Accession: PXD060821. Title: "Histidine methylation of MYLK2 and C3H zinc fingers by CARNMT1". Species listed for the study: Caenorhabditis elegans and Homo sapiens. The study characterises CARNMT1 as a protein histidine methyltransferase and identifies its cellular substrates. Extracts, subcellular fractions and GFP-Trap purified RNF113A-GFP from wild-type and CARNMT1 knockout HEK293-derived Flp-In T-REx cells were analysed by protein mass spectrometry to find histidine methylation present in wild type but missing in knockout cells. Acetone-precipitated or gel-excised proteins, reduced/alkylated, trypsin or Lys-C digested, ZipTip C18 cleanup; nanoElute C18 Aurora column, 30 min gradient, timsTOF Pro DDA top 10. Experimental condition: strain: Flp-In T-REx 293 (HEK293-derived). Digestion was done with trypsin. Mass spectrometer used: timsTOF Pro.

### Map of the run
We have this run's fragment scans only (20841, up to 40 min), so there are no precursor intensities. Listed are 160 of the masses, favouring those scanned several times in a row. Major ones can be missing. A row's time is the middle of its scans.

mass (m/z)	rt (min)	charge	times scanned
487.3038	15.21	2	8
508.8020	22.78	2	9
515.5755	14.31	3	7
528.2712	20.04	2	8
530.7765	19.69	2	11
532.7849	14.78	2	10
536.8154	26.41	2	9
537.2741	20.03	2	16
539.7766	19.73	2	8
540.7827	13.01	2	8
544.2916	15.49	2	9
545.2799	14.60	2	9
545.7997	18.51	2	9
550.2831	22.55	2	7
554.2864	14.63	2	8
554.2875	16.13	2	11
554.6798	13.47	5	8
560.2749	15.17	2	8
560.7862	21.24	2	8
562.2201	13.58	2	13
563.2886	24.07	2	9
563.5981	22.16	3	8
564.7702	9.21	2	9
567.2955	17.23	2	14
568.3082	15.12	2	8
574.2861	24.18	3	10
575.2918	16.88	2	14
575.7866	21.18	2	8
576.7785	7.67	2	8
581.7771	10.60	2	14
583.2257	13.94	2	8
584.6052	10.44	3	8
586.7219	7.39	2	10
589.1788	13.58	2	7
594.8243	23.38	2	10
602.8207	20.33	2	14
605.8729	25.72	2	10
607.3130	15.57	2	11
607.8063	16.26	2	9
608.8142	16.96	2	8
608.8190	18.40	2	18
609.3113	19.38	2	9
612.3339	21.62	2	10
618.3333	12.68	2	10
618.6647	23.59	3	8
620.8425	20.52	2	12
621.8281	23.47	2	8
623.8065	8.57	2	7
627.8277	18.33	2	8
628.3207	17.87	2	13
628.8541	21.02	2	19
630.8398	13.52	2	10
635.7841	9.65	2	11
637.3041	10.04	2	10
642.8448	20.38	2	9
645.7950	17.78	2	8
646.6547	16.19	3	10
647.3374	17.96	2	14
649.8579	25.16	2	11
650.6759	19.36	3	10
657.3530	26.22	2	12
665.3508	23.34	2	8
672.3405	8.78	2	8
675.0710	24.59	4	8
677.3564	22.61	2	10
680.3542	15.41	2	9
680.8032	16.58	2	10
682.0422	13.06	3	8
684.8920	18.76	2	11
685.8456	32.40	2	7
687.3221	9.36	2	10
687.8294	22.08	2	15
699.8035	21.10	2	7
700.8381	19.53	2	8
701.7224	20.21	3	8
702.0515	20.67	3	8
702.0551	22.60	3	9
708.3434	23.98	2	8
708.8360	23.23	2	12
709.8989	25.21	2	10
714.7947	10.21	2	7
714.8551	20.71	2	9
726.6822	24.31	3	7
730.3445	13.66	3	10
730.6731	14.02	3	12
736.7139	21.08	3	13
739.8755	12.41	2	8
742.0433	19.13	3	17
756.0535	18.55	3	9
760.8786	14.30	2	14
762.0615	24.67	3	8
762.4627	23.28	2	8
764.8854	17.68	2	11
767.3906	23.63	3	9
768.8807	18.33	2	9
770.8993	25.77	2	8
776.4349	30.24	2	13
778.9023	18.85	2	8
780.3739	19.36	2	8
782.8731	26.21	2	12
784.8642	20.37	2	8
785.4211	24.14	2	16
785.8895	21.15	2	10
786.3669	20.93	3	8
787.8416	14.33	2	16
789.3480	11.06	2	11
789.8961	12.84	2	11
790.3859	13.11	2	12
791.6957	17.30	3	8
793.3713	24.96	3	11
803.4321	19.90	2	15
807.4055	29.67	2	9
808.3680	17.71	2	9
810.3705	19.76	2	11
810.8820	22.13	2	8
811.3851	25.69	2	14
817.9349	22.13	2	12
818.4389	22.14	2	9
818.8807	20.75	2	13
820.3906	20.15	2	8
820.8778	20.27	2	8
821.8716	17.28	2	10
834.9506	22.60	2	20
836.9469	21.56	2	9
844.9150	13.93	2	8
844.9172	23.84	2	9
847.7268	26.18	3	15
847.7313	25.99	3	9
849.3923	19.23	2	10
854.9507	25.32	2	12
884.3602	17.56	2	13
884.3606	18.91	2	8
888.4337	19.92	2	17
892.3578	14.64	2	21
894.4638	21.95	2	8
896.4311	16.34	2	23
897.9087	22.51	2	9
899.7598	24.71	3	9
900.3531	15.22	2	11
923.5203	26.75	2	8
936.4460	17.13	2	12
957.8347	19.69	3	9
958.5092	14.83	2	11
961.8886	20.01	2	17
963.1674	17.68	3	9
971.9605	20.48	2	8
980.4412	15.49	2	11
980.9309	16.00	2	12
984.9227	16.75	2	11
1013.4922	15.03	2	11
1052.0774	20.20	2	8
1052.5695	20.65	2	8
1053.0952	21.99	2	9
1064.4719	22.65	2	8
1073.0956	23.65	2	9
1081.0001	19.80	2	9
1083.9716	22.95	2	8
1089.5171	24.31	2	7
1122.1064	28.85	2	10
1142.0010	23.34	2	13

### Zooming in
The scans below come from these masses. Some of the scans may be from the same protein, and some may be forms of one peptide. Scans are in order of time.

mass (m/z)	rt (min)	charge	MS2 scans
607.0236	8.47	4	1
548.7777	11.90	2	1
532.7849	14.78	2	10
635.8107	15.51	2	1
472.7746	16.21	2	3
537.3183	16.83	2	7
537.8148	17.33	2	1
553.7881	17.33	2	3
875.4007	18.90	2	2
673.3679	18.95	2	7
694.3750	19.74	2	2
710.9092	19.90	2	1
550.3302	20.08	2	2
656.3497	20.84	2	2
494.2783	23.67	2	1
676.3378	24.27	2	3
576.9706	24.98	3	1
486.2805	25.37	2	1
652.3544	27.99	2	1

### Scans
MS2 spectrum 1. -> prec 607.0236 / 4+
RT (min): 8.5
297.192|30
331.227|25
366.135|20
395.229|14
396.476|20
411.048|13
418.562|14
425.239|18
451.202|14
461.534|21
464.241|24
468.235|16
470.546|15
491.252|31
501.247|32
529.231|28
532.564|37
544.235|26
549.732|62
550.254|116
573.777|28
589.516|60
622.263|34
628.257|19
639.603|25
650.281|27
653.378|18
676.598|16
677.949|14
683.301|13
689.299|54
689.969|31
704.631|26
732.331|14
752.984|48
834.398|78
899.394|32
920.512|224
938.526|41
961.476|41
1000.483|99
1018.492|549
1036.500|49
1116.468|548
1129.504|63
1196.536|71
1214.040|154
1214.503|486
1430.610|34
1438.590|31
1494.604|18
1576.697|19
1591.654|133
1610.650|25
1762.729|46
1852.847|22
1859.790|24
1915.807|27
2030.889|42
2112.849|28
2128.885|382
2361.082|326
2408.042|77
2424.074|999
Peptide call: APKPDGPGGGPGGSHM(ox)GGNYGDDRR (confidence 90%)
Protein: RNA-binding protein FUS (FUS, P35637, Homo sapiens)
Peak annotations: {"297.19": "b3+", "491.25": "b5-H2O+", "544.24": "y4-NH3+", "622.26": "b21+++", "639.60": "y20+++", "677.95": "y21+++", "752.98": "y23+++", "834.40": "b10+", "1430.61": "y14-CH4SO+", "1494.60": "y14+", "1591.65": "y15+", "1762.73": "y18+", "1859.79": "y19+", "2128.89": "y22+"}

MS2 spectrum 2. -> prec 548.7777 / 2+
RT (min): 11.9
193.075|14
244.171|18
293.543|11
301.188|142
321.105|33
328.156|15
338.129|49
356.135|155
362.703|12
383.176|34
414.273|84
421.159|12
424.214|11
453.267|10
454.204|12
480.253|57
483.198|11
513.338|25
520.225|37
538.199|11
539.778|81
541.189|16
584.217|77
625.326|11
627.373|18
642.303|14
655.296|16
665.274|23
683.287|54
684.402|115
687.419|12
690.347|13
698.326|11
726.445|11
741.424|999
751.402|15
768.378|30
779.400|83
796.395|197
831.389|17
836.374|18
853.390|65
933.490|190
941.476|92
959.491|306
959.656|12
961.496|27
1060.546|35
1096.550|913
Peptide call: HW(diox)GGNVLGPK (confidence 90%)
Protein: Large ribosomal subunit protein eL8 (RPL7A, P62424, Homo sapiens)
Peak annotations: {"301.19": "y3+", "338.13": "b2-H2O+", "356.14": "b2+", "362.70": "y8-NH3++", "414.27": "y4+", "480.25": "y9++", "513.34": "y5+", "539.78": "precursor-H2O++", "584.22": "b5+", "627.37": "y6+", "655.30": "a6+", "665.27": "b6-H2O+", "683.29": "b6+", "684.40": "y7+", "741.42": "y8+", "836.37": "b8-NH3+", "853.39": "b8+", "959.49": "y9+", "1096.55": "precursor+"}

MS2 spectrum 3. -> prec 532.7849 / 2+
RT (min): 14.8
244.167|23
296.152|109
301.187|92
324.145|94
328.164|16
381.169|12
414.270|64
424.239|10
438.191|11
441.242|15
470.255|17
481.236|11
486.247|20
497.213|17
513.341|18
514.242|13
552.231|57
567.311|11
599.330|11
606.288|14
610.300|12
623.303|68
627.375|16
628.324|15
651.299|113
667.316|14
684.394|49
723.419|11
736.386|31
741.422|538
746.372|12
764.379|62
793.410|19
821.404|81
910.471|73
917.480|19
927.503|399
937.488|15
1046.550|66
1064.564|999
Relative to scan 2, this peptide measures about 31.99 Da lighter. The peaks in common include scan 2's y3+, y4+, y5+, y6+, y7+ and y8+. Moved by the same mass: scan 2's b2+ to 324.15, b5+ to 552.23, b6+ to 651.30, b8+ to 821.40, y9+ to 927.50.
Peptide call: HWGGNVLGPK (confidence 99%)
Protein: Large ribosomal subunit protein eL8 (RPL7A, P62424, Homo sapiens)
Peak annotations: {"244.17": "y2+", "296.15": "a2+", "301.19": "y3+", "324.15": "b2+", "381.17": "b3+", "414.27": "y4+", "438.19": "b4+", "513.34": "y5+", "552.23": "b5+", "623.30": "a6+", "627.38": "y6+", "651.30": "b6+", "684.39": "y7+", "736.39": "a7+", "741.42": "y8+", "746.37": "b7-H2O+", "764.38": "b7+", "793.41": "a8+", "821.40": "b8+", "910.47": "y9-NH3+", "927.50": "y9+", "1064.56": "precursor+"}

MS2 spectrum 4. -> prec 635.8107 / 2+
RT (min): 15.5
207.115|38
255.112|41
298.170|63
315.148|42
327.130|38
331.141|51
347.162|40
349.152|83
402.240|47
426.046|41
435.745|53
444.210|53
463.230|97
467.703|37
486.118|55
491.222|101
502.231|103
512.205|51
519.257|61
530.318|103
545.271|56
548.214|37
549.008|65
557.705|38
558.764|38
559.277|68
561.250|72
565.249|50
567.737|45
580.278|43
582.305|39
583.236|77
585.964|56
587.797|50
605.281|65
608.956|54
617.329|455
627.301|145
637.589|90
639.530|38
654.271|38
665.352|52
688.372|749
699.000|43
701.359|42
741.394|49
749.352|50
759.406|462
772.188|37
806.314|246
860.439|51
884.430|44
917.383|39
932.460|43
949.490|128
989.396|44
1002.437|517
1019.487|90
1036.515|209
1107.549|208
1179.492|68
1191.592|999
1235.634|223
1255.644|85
Peptide call: YASW(kyn)AASQINR (confidence 90%)
Protein: ER membrane protein complex subunit 2 (EMC2, Q15006, Homo sapiens)
Peak annotations: {"207.12": "a2+", "402.24": "y3+", "512.21": "b4+", "545.27": "y10-H2O++", "565.25": "b5-H2O+", "617.33": "y5+", "627.30": "precursor-NH3++", "688.37": "y6+", "741.39": "y7-H2O+", "759.41": "y7+", "932.46": "y8-NH3+", "949.49": "y8+", "1019.49": "y9-NH3+", "1036.52": "y9+", "1107.55": "y10+"}

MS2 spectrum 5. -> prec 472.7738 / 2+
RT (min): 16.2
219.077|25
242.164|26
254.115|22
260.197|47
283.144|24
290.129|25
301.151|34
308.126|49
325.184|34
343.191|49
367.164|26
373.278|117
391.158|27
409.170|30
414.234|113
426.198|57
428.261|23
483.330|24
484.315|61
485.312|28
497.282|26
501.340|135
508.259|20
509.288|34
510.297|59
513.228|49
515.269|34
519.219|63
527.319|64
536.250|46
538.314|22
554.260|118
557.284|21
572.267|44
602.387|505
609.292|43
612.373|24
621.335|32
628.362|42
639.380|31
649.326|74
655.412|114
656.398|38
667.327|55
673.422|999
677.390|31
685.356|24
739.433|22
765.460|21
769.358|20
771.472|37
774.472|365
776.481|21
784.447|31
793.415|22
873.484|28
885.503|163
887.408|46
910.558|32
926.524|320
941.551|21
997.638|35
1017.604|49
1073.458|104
Peptide call: (ac)-QTATQLLK (confidence 90%)
Protein: Large ribosomal subunit protein eL8 (RPL7A, P62424, Homo sapiens)
Peak annotations: {"254.12": "b2-H2O+", "260.20": "y2+", "301.15": "internal-ATQ", "373.28": "y3+", "414.23": "internal-ATQL", "426.20": "b4-H2O+", "483.33": "y4-H2O+", "484.32": "y4-NH3+", "501.34": "y4+", "554.26": "b5-H2O+", "572.27": "b5+", "602.39": "y5+", "655.41": "y6-H2O+", "656.40": "y6-NH3+", "673.42": "y6+", "685.36": "b6+", "774.47": "y7+"}

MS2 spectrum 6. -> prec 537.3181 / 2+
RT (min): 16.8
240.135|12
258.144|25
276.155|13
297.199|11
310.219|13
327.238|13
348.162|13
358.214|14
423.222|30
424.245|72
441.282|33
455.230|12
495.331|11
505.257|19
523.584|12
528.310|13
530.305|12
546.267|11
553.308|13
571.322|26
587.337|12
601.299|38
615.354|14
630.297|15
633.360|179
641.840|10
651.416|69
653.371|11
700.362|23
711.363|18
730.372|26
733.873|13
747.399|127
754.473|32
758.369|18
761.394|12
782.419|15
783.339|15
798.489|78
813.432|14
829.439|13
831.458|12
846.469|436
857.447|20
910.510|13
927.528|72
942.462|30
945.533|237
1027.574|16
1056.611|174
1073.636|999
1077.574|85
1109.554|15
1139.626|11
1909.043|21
Peptide call: KVVNPLFEK (confidence 99%)
Protein: Large ribosomal subunit protein eL8 (RPL7A, P62424, Homo sapiens)
Peak annotations: {"258.14": "y2-H2O+", "276.16": "y2+", "327.24": "b3+", "358.21": "internal-PLF", "423.22": "y3+", "441.28": "b4+", "528.31": "precursor-H2O++", "615.35": "y5-H2O+", "633.36": "y5+", "651.42": "b6+", "730.37": "y6-NH3+", "747.40": "y6+", "798.49": "b7+", "829.44": "y7-NH3+", "846.47": "y7+", "910.51": "b8-NH3+", "927.53": "b8+", "945.53": "y8+", "1073.64": "precursor+"}

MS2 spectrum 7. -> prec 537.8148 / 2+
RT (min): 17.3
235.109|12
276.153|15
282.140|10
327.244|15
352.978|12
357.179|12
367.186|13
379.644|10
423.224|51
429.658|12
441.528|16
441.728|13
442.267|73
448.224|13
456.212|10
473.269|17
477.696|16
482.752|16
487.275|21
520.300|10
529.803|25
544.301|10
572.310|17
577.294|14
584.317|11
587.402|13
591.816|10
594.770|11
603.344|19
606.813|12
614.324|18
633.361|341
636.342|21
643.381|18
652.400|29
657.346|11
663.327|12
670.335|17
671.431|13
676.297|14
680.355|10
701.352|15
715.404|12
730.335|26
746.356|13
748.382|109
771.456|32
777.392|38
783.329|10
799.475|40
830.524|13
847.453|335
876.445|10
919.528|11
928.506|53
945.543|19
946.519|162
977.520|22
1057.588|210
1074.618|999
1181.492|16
Relative to scan 6, this peptide measures about 0.99 Da heavier. Shared peaks include scan 6's b3+, y2+, y3+ and y5+. Shifted by that mass: that scan's b4+ to 442.27, b6+ to 652.40, b7+ to 799.48, b8+ to 928.51, y6+ to 748.38.
Peptide call: KVVN(deam)PLFEK (confidence 99%)
Protein: Large ribosomal subunit protein eL8 (RPL7A, P62424, Homo sapiens)
Peak annotations: {"276.15": "y2+", "327.24": "b3+", "423.22": "y3+", "442.27": "b4+", "633.36": "y5+", "652.40": "b6+", "748.38": "y6+", "799.48": "b7+", "847.45": "y7+", "928.51": "b8+", "946.52": "y8+", "1074.62": "precursor+"}

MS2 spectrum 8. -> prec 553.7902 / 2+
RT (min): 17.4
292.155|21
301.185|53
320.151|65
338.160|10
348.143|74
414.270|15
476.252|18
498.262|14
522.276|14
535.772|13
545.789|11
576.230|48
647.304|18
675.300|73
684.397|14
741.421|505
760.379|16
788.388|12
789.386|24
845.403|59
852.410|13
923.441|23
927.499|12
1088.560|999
Compared with scan 3, the neutral mass is about 42.01 Da heavier. Recurring here: scan 3's y3+, y4+, y7+, y8+ and y9+.
Peptide call: (ac)-HWGGNVLGPK (confidence 90%)
Protein: Large ribosomal subunit protein eL8 (RPL7A, P62424, Homo sapiens)
Peak annotations: {"301.19": "y3+", "338.16": "a2+", "348.14": "b2-H2O+", "414.27": "y4+", "576.23": "b5-H2O+", "675.30": "b6-H2O+", "684.40": "y7+", "741.42": "y8+", "845.40": "b8-H2O+", "927.50": "y9+"}

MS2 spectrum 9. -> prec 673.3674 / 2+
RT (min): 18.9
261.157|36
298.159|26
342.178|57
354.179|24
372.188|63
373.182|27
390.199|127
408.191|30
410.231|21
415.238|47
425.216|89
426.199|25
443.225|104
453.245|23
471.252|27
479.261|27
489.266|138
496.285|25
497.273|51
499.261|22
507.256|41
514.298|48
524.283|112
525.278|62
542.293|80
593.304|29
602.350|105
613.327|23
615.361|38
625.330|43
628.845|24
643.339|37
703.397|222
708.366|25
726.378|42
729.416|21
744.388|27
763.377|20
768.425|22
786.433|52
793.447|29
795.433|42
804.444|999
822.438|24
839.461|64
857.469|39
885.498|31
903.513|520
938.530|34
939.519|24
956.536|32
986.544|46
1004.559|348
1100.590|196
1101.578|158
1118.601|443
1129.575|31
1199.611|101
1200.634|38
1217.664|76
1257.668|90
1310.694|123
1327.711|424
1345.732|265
Peptide call: AGVNTVTTLVENK (confidence 99%)
Protein: Large ribosomal subunit protein eL8 (RPL7A, P62424, Homo sapiens)
Peak annotations: {"261.16": "y2+", "342.18": "b4+", "372.19": "y3-H2O+", "390.20": "y3+", "425.22": "b5-H2O+", "426.20": "b5-NH3+", "443.23": "b5+", "471.25": "y4-H2O+", "489.27": "y4+", "514.30": "a6+", "524.28": "b6-H2O+", "542.29": "b6+", "602.35": "y5+", "625.33": "b7-H2O+", "628.85": "y12-H2O++", "643.34": "b7+", "703.40": "y6+", "726.38": "b8-H2O+", "744.39": "b8+", "786.43": "y7-H2O+", "804.44": "y7+", "839.46": "b9-H2O+", "857.47": "b9+", "885.50": "y8-H2O+", "903.51": "y8+", "938.53": "b10-H2O+", "939.52": "b10-NH3+", "956.54": "b10+", "986.54": "y9-H2O+", "1004.56": "y9+", "1100.59": "y10-H2O+", "1101.58": "y10-NH3+", "1118.60": "y10+", "1199.61": "b12+", "1200.63": "y11-NH3+", "1217.66": "y11+", "1257.67": "y12-NH3+", "1345.73": "precursor+"}

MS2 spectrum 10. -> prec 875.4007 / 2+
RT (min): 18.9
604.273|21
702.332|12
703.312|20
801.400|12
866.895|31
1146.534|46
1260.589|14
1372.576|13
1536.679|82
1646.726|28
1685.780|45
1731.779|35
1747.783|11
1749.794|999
Peptide call: NVFENPTM(ox)VQFDHR (confidence 90%)
Protein: Heme A synthase COX15 (COX15, Q7KZN9, Homo sapiens)
Peak annotations: {"604.27": "b5+", "702.33": "y5+", "801.40": "y6+", "866.90": "precursor-NH3++", "1146.53": "y9+", "1260.59": "y10+", "1536.68": "y12+", "1749.79": "precursor+"}

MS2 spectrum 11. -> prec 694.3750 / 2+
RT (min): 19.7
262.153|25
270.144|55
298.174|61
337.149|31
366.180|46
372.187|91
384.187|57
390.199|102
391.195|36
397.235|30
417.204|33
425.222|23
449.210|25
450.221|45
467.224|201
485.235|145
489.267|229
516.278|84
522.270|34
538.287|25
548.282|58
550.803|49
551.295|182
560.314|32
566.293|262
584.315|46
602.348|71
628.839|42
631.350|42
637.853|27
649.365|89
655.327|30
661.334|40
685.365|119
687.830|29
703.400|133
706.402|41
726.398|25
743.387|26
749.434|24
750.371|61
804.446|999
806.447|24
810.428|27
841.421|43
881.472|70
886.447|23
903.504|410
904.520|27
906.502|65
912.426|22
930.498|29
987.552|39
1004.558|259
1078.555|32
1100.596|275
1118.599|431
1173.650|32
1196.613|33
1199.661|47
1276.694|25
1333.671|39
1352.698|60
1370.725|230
Compared with scan 9, this peptide measures about 42.02 Da heavier. Recurring here: that scan's y3+, y4+, y5+, y6+, y7+, y8+, y9+ and y10+. Shifted by that mass: scan 9's b4+ to 384.19, b5+ to 485.24, b6+ to 584.32, b7+ to 685.37.
Peptide call: (ac)-AGVNTVTTLVENK (confidence 85%)
Protein: Large ribosomal subunit protein eL8 (RPL7A, P62424, Homo sapiens)
Peak annotations: {"270.14": "b3+", "366.18": "b4-H2O+", "372.19": "y3-H2O+", "384.19": "b4+", "390.20": "y3+", "467.22": "b5-H2O+", "485.24": "b5+", "489.27": "y4+", "550.80": "y10-H2O++", "551.30": "y10-NH3++", "566.29": "b6-H2O+", "584.32": "b6+", "602.35": "y5+", "628.84": "y12-H2O++", "637.85": "y12++", "685.37": "b7+", "703.40": "y6+", "804.45": "y7+", "881.47": "b9-H2O+", "903.50": "y8+", "987.55": "y9-NH3+", "1004.56": "y9+", "1100.60": "y10-H2O+", "1118.60": "y10+", "1199.66": "y11-H2O+"}

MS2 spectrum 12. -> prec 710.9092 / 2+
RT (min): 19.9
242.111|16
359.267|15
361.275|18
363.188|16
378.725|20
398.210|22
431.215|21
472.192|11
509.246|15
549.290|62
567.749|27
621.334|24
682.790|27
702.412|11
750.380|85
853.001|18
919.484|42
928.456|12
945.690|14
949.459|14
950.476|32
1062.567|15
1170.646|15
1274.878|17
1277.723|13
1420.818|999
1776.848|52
Peptide call: HIEELQQALIVK (confidence 90%)
Protein: Structural maintenance of chromosomes protein 5 (SMC5, Q8IY18, Homo sapiens)
Peak annotations: {"359.27": "y3+", "431.22": "b7-NH3++", "702.41": "precursor-NH3++", "750.38": "b6+", "949.46": "b8+", "1062.57": "b9+", "1420.82": "precursor+"}

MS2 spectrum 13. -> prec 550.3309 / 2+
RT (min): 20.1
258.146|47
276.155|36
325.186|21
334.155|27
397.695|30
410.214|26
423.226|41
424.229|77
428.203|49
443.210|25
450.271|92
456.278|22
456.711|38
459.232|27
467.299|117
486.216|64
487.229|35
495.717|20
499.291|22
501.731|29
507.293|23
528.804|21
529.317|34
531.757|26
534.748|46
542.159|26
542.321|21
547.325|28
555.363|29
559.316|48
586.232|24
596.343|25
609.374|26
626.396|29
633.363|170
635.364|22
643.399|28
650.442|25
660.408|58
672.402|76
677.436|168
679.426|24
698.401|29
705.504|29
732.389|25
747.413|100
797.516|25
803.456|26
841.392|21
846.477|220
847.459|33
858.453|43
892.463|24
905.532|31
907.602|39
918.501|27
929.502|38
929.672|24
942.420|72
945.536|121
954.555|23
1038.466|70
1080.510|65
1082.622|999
Against scan 6, the neutral mass is about 26.03 Da heavier. The peaks in common include scan 6's y2+, y3+, y5+, y6+, y7+ and y8+. Moved by the same mass: that scan's b4+ to 467.30, b6+ to 677.44.
Peptide call: (+26)-KVVNPLFEK (confidence 85%)
Protein: Large ribosomal subunit protein eL8 (RPL7A, P62424, Homo sapiens)
Peak annotations: {"258.15": "y2-H2O+", "276.16": "y2+", "325.19": "internal-NPL", "423.23": "y3+", "450.27": "b4-NH3+", "467.30": "b4+", "547.33": "b5-NH3+", "633.36": "y5+", "660.41": "b6-NH3+", "677.44": "b6+", "747.41": "y6+", "846.48": "y7+", "945.54": "y8+"}

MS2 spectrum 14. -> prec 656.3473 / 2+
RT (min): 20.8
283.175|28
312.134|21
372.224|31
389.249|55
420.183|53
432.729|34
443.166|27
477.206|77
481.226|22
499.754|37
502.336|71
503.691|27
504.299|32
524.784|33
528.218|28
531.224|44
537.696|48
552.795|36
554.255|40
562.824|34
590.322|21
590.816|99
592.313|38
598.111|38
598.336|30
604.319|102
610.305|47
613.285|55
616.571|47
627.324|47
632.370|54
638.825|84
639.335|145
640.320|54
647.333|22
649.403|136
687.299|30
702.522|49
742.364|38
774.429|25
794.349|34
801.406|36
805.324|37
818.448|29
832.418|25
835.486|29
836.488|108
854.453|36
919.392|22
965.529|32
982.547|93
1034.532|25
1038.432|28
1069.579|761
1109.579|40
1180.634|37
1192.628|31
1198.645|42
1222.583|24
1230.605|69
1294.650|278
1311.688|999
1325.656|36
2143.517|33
Peptide call: NQSFWFINKK (confidence 99%)
Protein: Structural maintenance of chromosomes protein 5 (SMC5, Q8IY18, Homo sapiens)
Peak annotations: {"312.13": "b3-H2O+", "372.22": "y3-NH3+", "389.25": "y3+", "477.21": "b4+", "502.34": "y4+", "590.32": "y9-H2O++", "590.82": "y9-NH3++", "632.37": "y5-NH3+", "647.33": "precursor-H2O++", "649.40": "y5+", "818.45": "y6-NH3+", "835.49": "y6+", "965.53": "y7-NH3+", "982.55": "y7+", "1069.58": "y8+", "1311.69": "precursor+"}

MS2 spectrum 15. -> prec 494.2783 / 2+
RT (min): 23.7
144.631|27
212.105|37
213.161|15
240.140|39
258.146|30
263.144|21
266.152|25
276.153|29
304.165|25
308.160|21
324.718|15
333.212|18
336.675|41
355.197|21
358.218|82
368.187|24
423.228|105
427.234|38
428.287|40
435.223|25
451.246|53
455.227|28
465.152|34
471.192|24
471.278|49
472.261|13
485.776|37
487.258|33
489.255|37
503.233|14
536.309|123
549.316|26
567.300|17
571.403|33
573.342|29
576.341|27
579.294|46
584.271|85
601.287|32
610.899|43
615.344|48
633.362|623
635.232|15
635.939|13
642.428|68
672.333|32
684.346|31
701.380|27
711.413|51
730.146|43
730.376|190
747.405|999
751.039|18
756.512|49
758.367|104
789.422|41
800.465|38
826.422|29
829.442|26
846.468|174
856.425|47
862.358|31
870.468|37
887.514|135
Compared with scan 6, this peptide measures about 86.08 Da lighter. Shared peaks include that scan's y2+, y3+, y5+, y6+ and y7+. Moved by the same mass: scan 6's b4+ to 355.20 (b3+ here).
Peptide call: (ac)-VVNPLFEK (confidence 90%)
Protein: Large ribosomal subunit protein eL8 (RPL7A, P62424, Homo sapiens)
Peak annotations: {"212.11": "internal-NP", "213.16": "a2+", "258.15": "y2-H2O+", "276.15": "y2+", "355.20": "b3+", "423.23": "y3+", "435.22": "b4-NH3+", "487.26": "internal-PLFE", "536.31": "y4+", "615.34": "y5-H2O+", "633.36": "y5+", "730.38": "y6-NH3+", "747.41": "y6+", "829.44": "y7-NH3+", "846.47": "y7+"}

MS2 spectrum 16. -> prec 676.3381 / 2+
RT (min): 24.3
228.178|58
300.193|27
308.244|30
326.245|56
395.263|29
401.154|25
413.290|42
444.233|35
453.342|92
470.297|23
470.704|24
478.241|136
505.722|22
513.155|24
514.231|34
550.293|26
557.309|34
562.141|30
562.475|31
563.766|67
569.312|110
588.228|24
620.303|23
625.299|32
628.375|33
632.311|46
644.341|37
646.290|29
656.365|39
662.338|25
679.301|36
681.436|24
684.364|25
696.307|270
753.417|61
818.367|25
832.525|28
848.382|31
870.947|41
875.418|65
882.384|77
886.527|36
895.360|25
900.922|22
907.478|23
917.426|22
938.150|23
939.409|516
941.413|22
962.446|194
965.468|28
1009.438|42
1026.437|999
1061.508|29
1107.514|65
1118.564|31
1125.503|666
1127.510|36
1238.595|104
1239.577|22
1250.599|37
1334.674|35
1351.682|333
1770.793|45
Peptide call: LLVSGWW(diox)GM(ox)VR (confidence 90%)
Protein: Delta(14)-sterol reductase TM7SF2 (TM7SF2, O76062, Homo sapiens)
Peak annotations: {"326.25": "b3+", "395.26": "b4-H2O+", "470.30": "b5+", "478.24": "y4+", "628.38": "a6+", "632.31": "y5-CH4SO+", "644.34": "precursor-CH4SO++", "656.37": "b6+", "696.31": "y5+", "882.38": "y6+", "939.41": "y7+", "962.45": "y8-CH4SO+", "1026.44": "y8+", "1061.51": "y9-CH4SO+", "1125.50": "y9+", "1238.60": "y10+"}

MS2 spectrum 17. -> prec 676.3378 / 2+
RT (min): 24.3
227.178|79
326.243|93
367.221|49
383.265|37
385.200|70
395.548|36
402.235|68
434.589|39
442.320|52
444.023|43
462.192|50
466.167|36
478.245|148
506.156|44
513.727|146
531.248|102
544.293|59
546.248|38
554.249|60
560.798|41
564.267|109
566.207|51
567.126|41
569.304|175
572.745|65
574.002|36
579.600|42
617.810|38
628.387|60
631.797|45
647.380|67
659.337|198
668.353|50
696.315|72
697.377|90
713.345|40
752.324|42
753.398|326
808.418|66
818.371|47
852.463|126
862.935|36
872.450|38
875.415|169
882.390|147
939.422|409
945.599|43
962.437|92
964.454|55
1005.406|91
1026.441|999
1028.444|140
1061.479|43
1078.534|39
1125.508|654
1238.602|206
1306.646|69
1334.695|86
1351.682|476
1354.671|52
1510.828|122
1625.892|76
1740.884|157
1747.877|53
The same precursor as scan 16 and at about the same time. Recurring here: that scan's b3+, y4+, y5+, y6+, y7+, y8+, y9+ and y10+.
Peptide call: LLVSGWW(diox)GM(ox)VR (confidence 90%)
Protein: Delta(14)-sterol reductase TM7SF2 (TM7SF2, O76062, Homo sapiens)
Peak annotations: {"227.18": "b2+", "326.24": "b3+", "478.25": "y4+", "513.73": "y8++", "554.25": "y9-H2O++", "696.32": "y5+", "875.42": "y7-CH4SO+", "882.39": "y6+", "939.42": "y7+", "1026.44": "y8+", "1125.51": "y9+", "1238.60": "y10+", "1351.68": "precursor+"}

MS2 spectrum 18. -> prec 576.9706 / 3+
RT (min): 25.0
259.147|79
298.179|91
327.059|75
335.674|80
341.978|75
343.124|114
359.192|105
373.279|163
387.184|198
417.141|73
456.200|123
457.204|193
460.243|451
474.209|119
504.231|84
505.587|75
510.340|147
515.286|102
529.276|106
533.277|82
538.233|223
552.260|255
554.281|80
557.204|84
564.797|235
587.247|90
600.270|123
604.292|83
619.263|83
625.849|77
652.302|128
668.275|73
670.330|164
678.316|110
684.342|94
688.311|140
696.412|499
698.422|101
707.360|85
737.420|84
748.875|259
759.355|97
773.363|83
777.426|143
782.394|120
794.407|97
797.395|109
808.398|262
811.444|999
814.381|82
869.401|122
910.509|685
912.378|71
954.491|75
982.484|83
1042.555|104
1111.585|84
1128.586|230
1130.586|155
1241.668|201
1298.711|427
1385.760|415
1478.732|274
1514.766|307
Peptide call: LTESGLSMVDWHLIK (confidence 99%)
Protein: Heme A synthase COX15 (COX15, Q7KZN9, Homo sapiens)
Peak annotations: {"373.28": "y3+", "387.18": "internal-ESGL", "510.34": "y4+", "564.80": "y9++", "670.33": "b7-H2O+", "696.41": "y5+", "748.88": "y13-H2O++", "794.41": "y6-NH3+", "808.40": "y14++", "811.44": "y6+", "910.51": "y7+", "1128.59": "y9+", "1241.67": "y10+", "1298.71": "y11+", "1514.77": "y13+"}

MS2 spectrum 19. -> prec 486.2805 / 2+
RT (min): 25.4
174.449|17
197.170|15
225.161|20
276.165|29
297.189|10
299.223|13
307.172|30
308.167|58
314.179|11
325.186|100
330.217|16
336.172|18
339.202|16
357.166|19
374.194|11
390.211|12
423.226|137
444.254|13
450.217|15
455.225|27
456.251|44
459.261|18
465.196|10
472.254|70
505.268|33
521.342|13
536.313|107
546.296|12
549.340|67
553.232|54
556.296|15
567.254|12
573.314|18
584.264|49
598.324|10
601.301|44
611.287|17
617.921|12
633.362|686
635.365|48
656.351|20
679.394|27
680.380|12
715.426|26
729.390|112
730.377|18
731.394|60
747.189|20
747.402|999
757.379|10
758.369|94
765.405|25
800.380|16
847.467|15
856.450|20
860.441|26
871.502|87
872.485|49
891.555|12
Relative to scan 13, this peptide measures about 128.10 Da lighter. Recurring here: scan 13's y3+, y5+ and y6+. Shifted by that mass: scan 13's b4+ to 339.20 (b3+ here), b6+ to 549.34 (b5+ here).
Peptide call: (+26)-VVNPLFEK (confidence 50%)
Protein: Large ribosomal subunit protein eL8 (RPL7A, P62424, Homo sapiens), if the peptide is right
Peak annotations: {"225.16": "b2+", "325.19": "internal-NPL", "339.20": "b3+", "423.23": "y3+", "472.25": "internal-NPLF", "521.34": "a5+", "536.31": "y4+", "549.34": "b5+", "633.36": "y5+", "679.39": "b6-NH3+", "729.39": "y6-H2O+", "730.38": "y6-NH3+", "747.40": "y6+"}

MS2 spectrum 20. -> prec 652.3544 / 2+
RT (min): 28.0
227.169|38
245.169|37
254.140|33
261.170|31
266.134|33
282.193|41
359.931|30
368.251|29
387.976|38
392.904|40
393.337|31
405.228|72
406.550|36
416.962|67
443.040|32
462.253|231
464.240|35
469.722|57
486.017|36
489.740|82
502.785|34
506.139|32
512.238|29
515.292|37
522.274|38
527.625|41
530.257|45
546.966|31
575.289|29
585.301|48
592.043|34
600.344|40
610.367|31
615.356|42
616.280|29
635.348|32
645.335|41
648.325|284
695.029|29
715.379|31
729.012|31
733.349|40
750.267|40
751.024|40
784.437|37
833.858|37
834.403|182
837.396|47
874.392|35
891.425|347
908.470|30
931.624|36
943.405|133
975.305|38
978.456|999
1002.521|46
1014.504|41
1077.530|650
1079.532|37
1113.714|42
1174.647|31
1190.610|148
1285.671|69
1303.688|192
Compared with scan 17, the neutral mass is about 47.97 Da lighter. Moved by the same mass, divided by the ion's charge: scan 17's y8+ to 978.46, y8++ to 489.74, y9+ to 1077.53, y10+ to 1190.61.
Peptide call: LLVSGWWGMVR (confidence 99%)
Protein: Delta(14)-sterol reductase TM7SF2 (TM7SF2, O76062, Homo sapiens)
Peak annotations: {"405.23": "y3+", "462.25": "y4+", "489.74": "y8++", "530.26": "y9-H2O++", "648.33": "y5+", "834.40": "y6+", "874.39": "y7-NH3+", "891.43": "y7+", "978.46": "y8+", "1077.53": "y9+", "1190.61": "y10+", "1303.69": "precursor+"}

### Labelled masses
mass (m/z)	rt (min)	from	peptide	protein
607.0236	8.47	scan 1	APKPDGPGGGPGGSHM(ox)GGNYGDDRR	FUS
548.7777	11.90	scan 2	HW(diox)GGNVLGPK	RPL7A
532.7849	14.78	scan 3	HWGGNVLGPK	RPL7A
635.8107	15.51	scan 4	YASW(kyn)AASQINR	EMC2
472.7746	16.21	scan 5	(ac)-QTATQLLK	RPL7A
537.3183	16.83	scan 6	KVVNPLFEK	RPL7A
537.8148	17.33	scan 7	KVVN(deam)PLFEK	RPL7A
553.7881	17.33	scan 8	(ac)-HWGGNVLGPK	RPL7A
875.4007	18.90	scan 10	NVFENPTM(ox)VQFDHR	COX15
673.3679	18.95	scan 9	AGVNTVTTLVENK	RPL7A
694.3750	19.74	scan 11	(ac)-AGVNTVTTLVENK	RPL7A
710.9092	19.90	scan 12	HIEELQQALIVK	SMC5
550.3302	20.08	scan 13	(+26)-KVVNPLFEK	RPL7A
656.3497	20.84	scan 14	NQSFWFINKK	SMC5
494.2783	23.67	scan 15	(ac)-VVNPLFEK	RPL7A
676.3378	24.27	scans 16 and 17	LLVSGWW(diox)GM(ox)VR	TM7SF2
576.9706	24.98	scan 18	LTESGLSMVDWHLIK	COX15
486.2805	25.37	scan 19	(+26)-VVNPLFEK (uncertain)	RPL7A, if the peptide is right
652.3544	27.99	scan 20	LLVSGWWGMVR	TM7SF2

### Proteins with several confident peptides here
- Scans 2, 3, 5, 6, 7, 8, 9, 11, 13 and 15: 5 peptides of Large ribosomal subunit protein eL8 (RPL7A, P62424, Homo sapiens). These scans cover residues 26-34, 90-97, 138-150 and 236-245 of its 266 residues. Scan 19 may belong here too.
- Scans 10 and 18: 2 peptides of Heme A synthase COX15 (COX15, Q7KZN9, Homo sapiens). These scans cover residues 92-106 and 314-327 of its 410 residues.
- Scans 12 and 14: 2 peptides of Structural maintenance of chromosomes protein 5 (SMC5, Q8IY18, Homo sapiens). These scans cover residues 145-154 and 351-362 of its 1101 residues.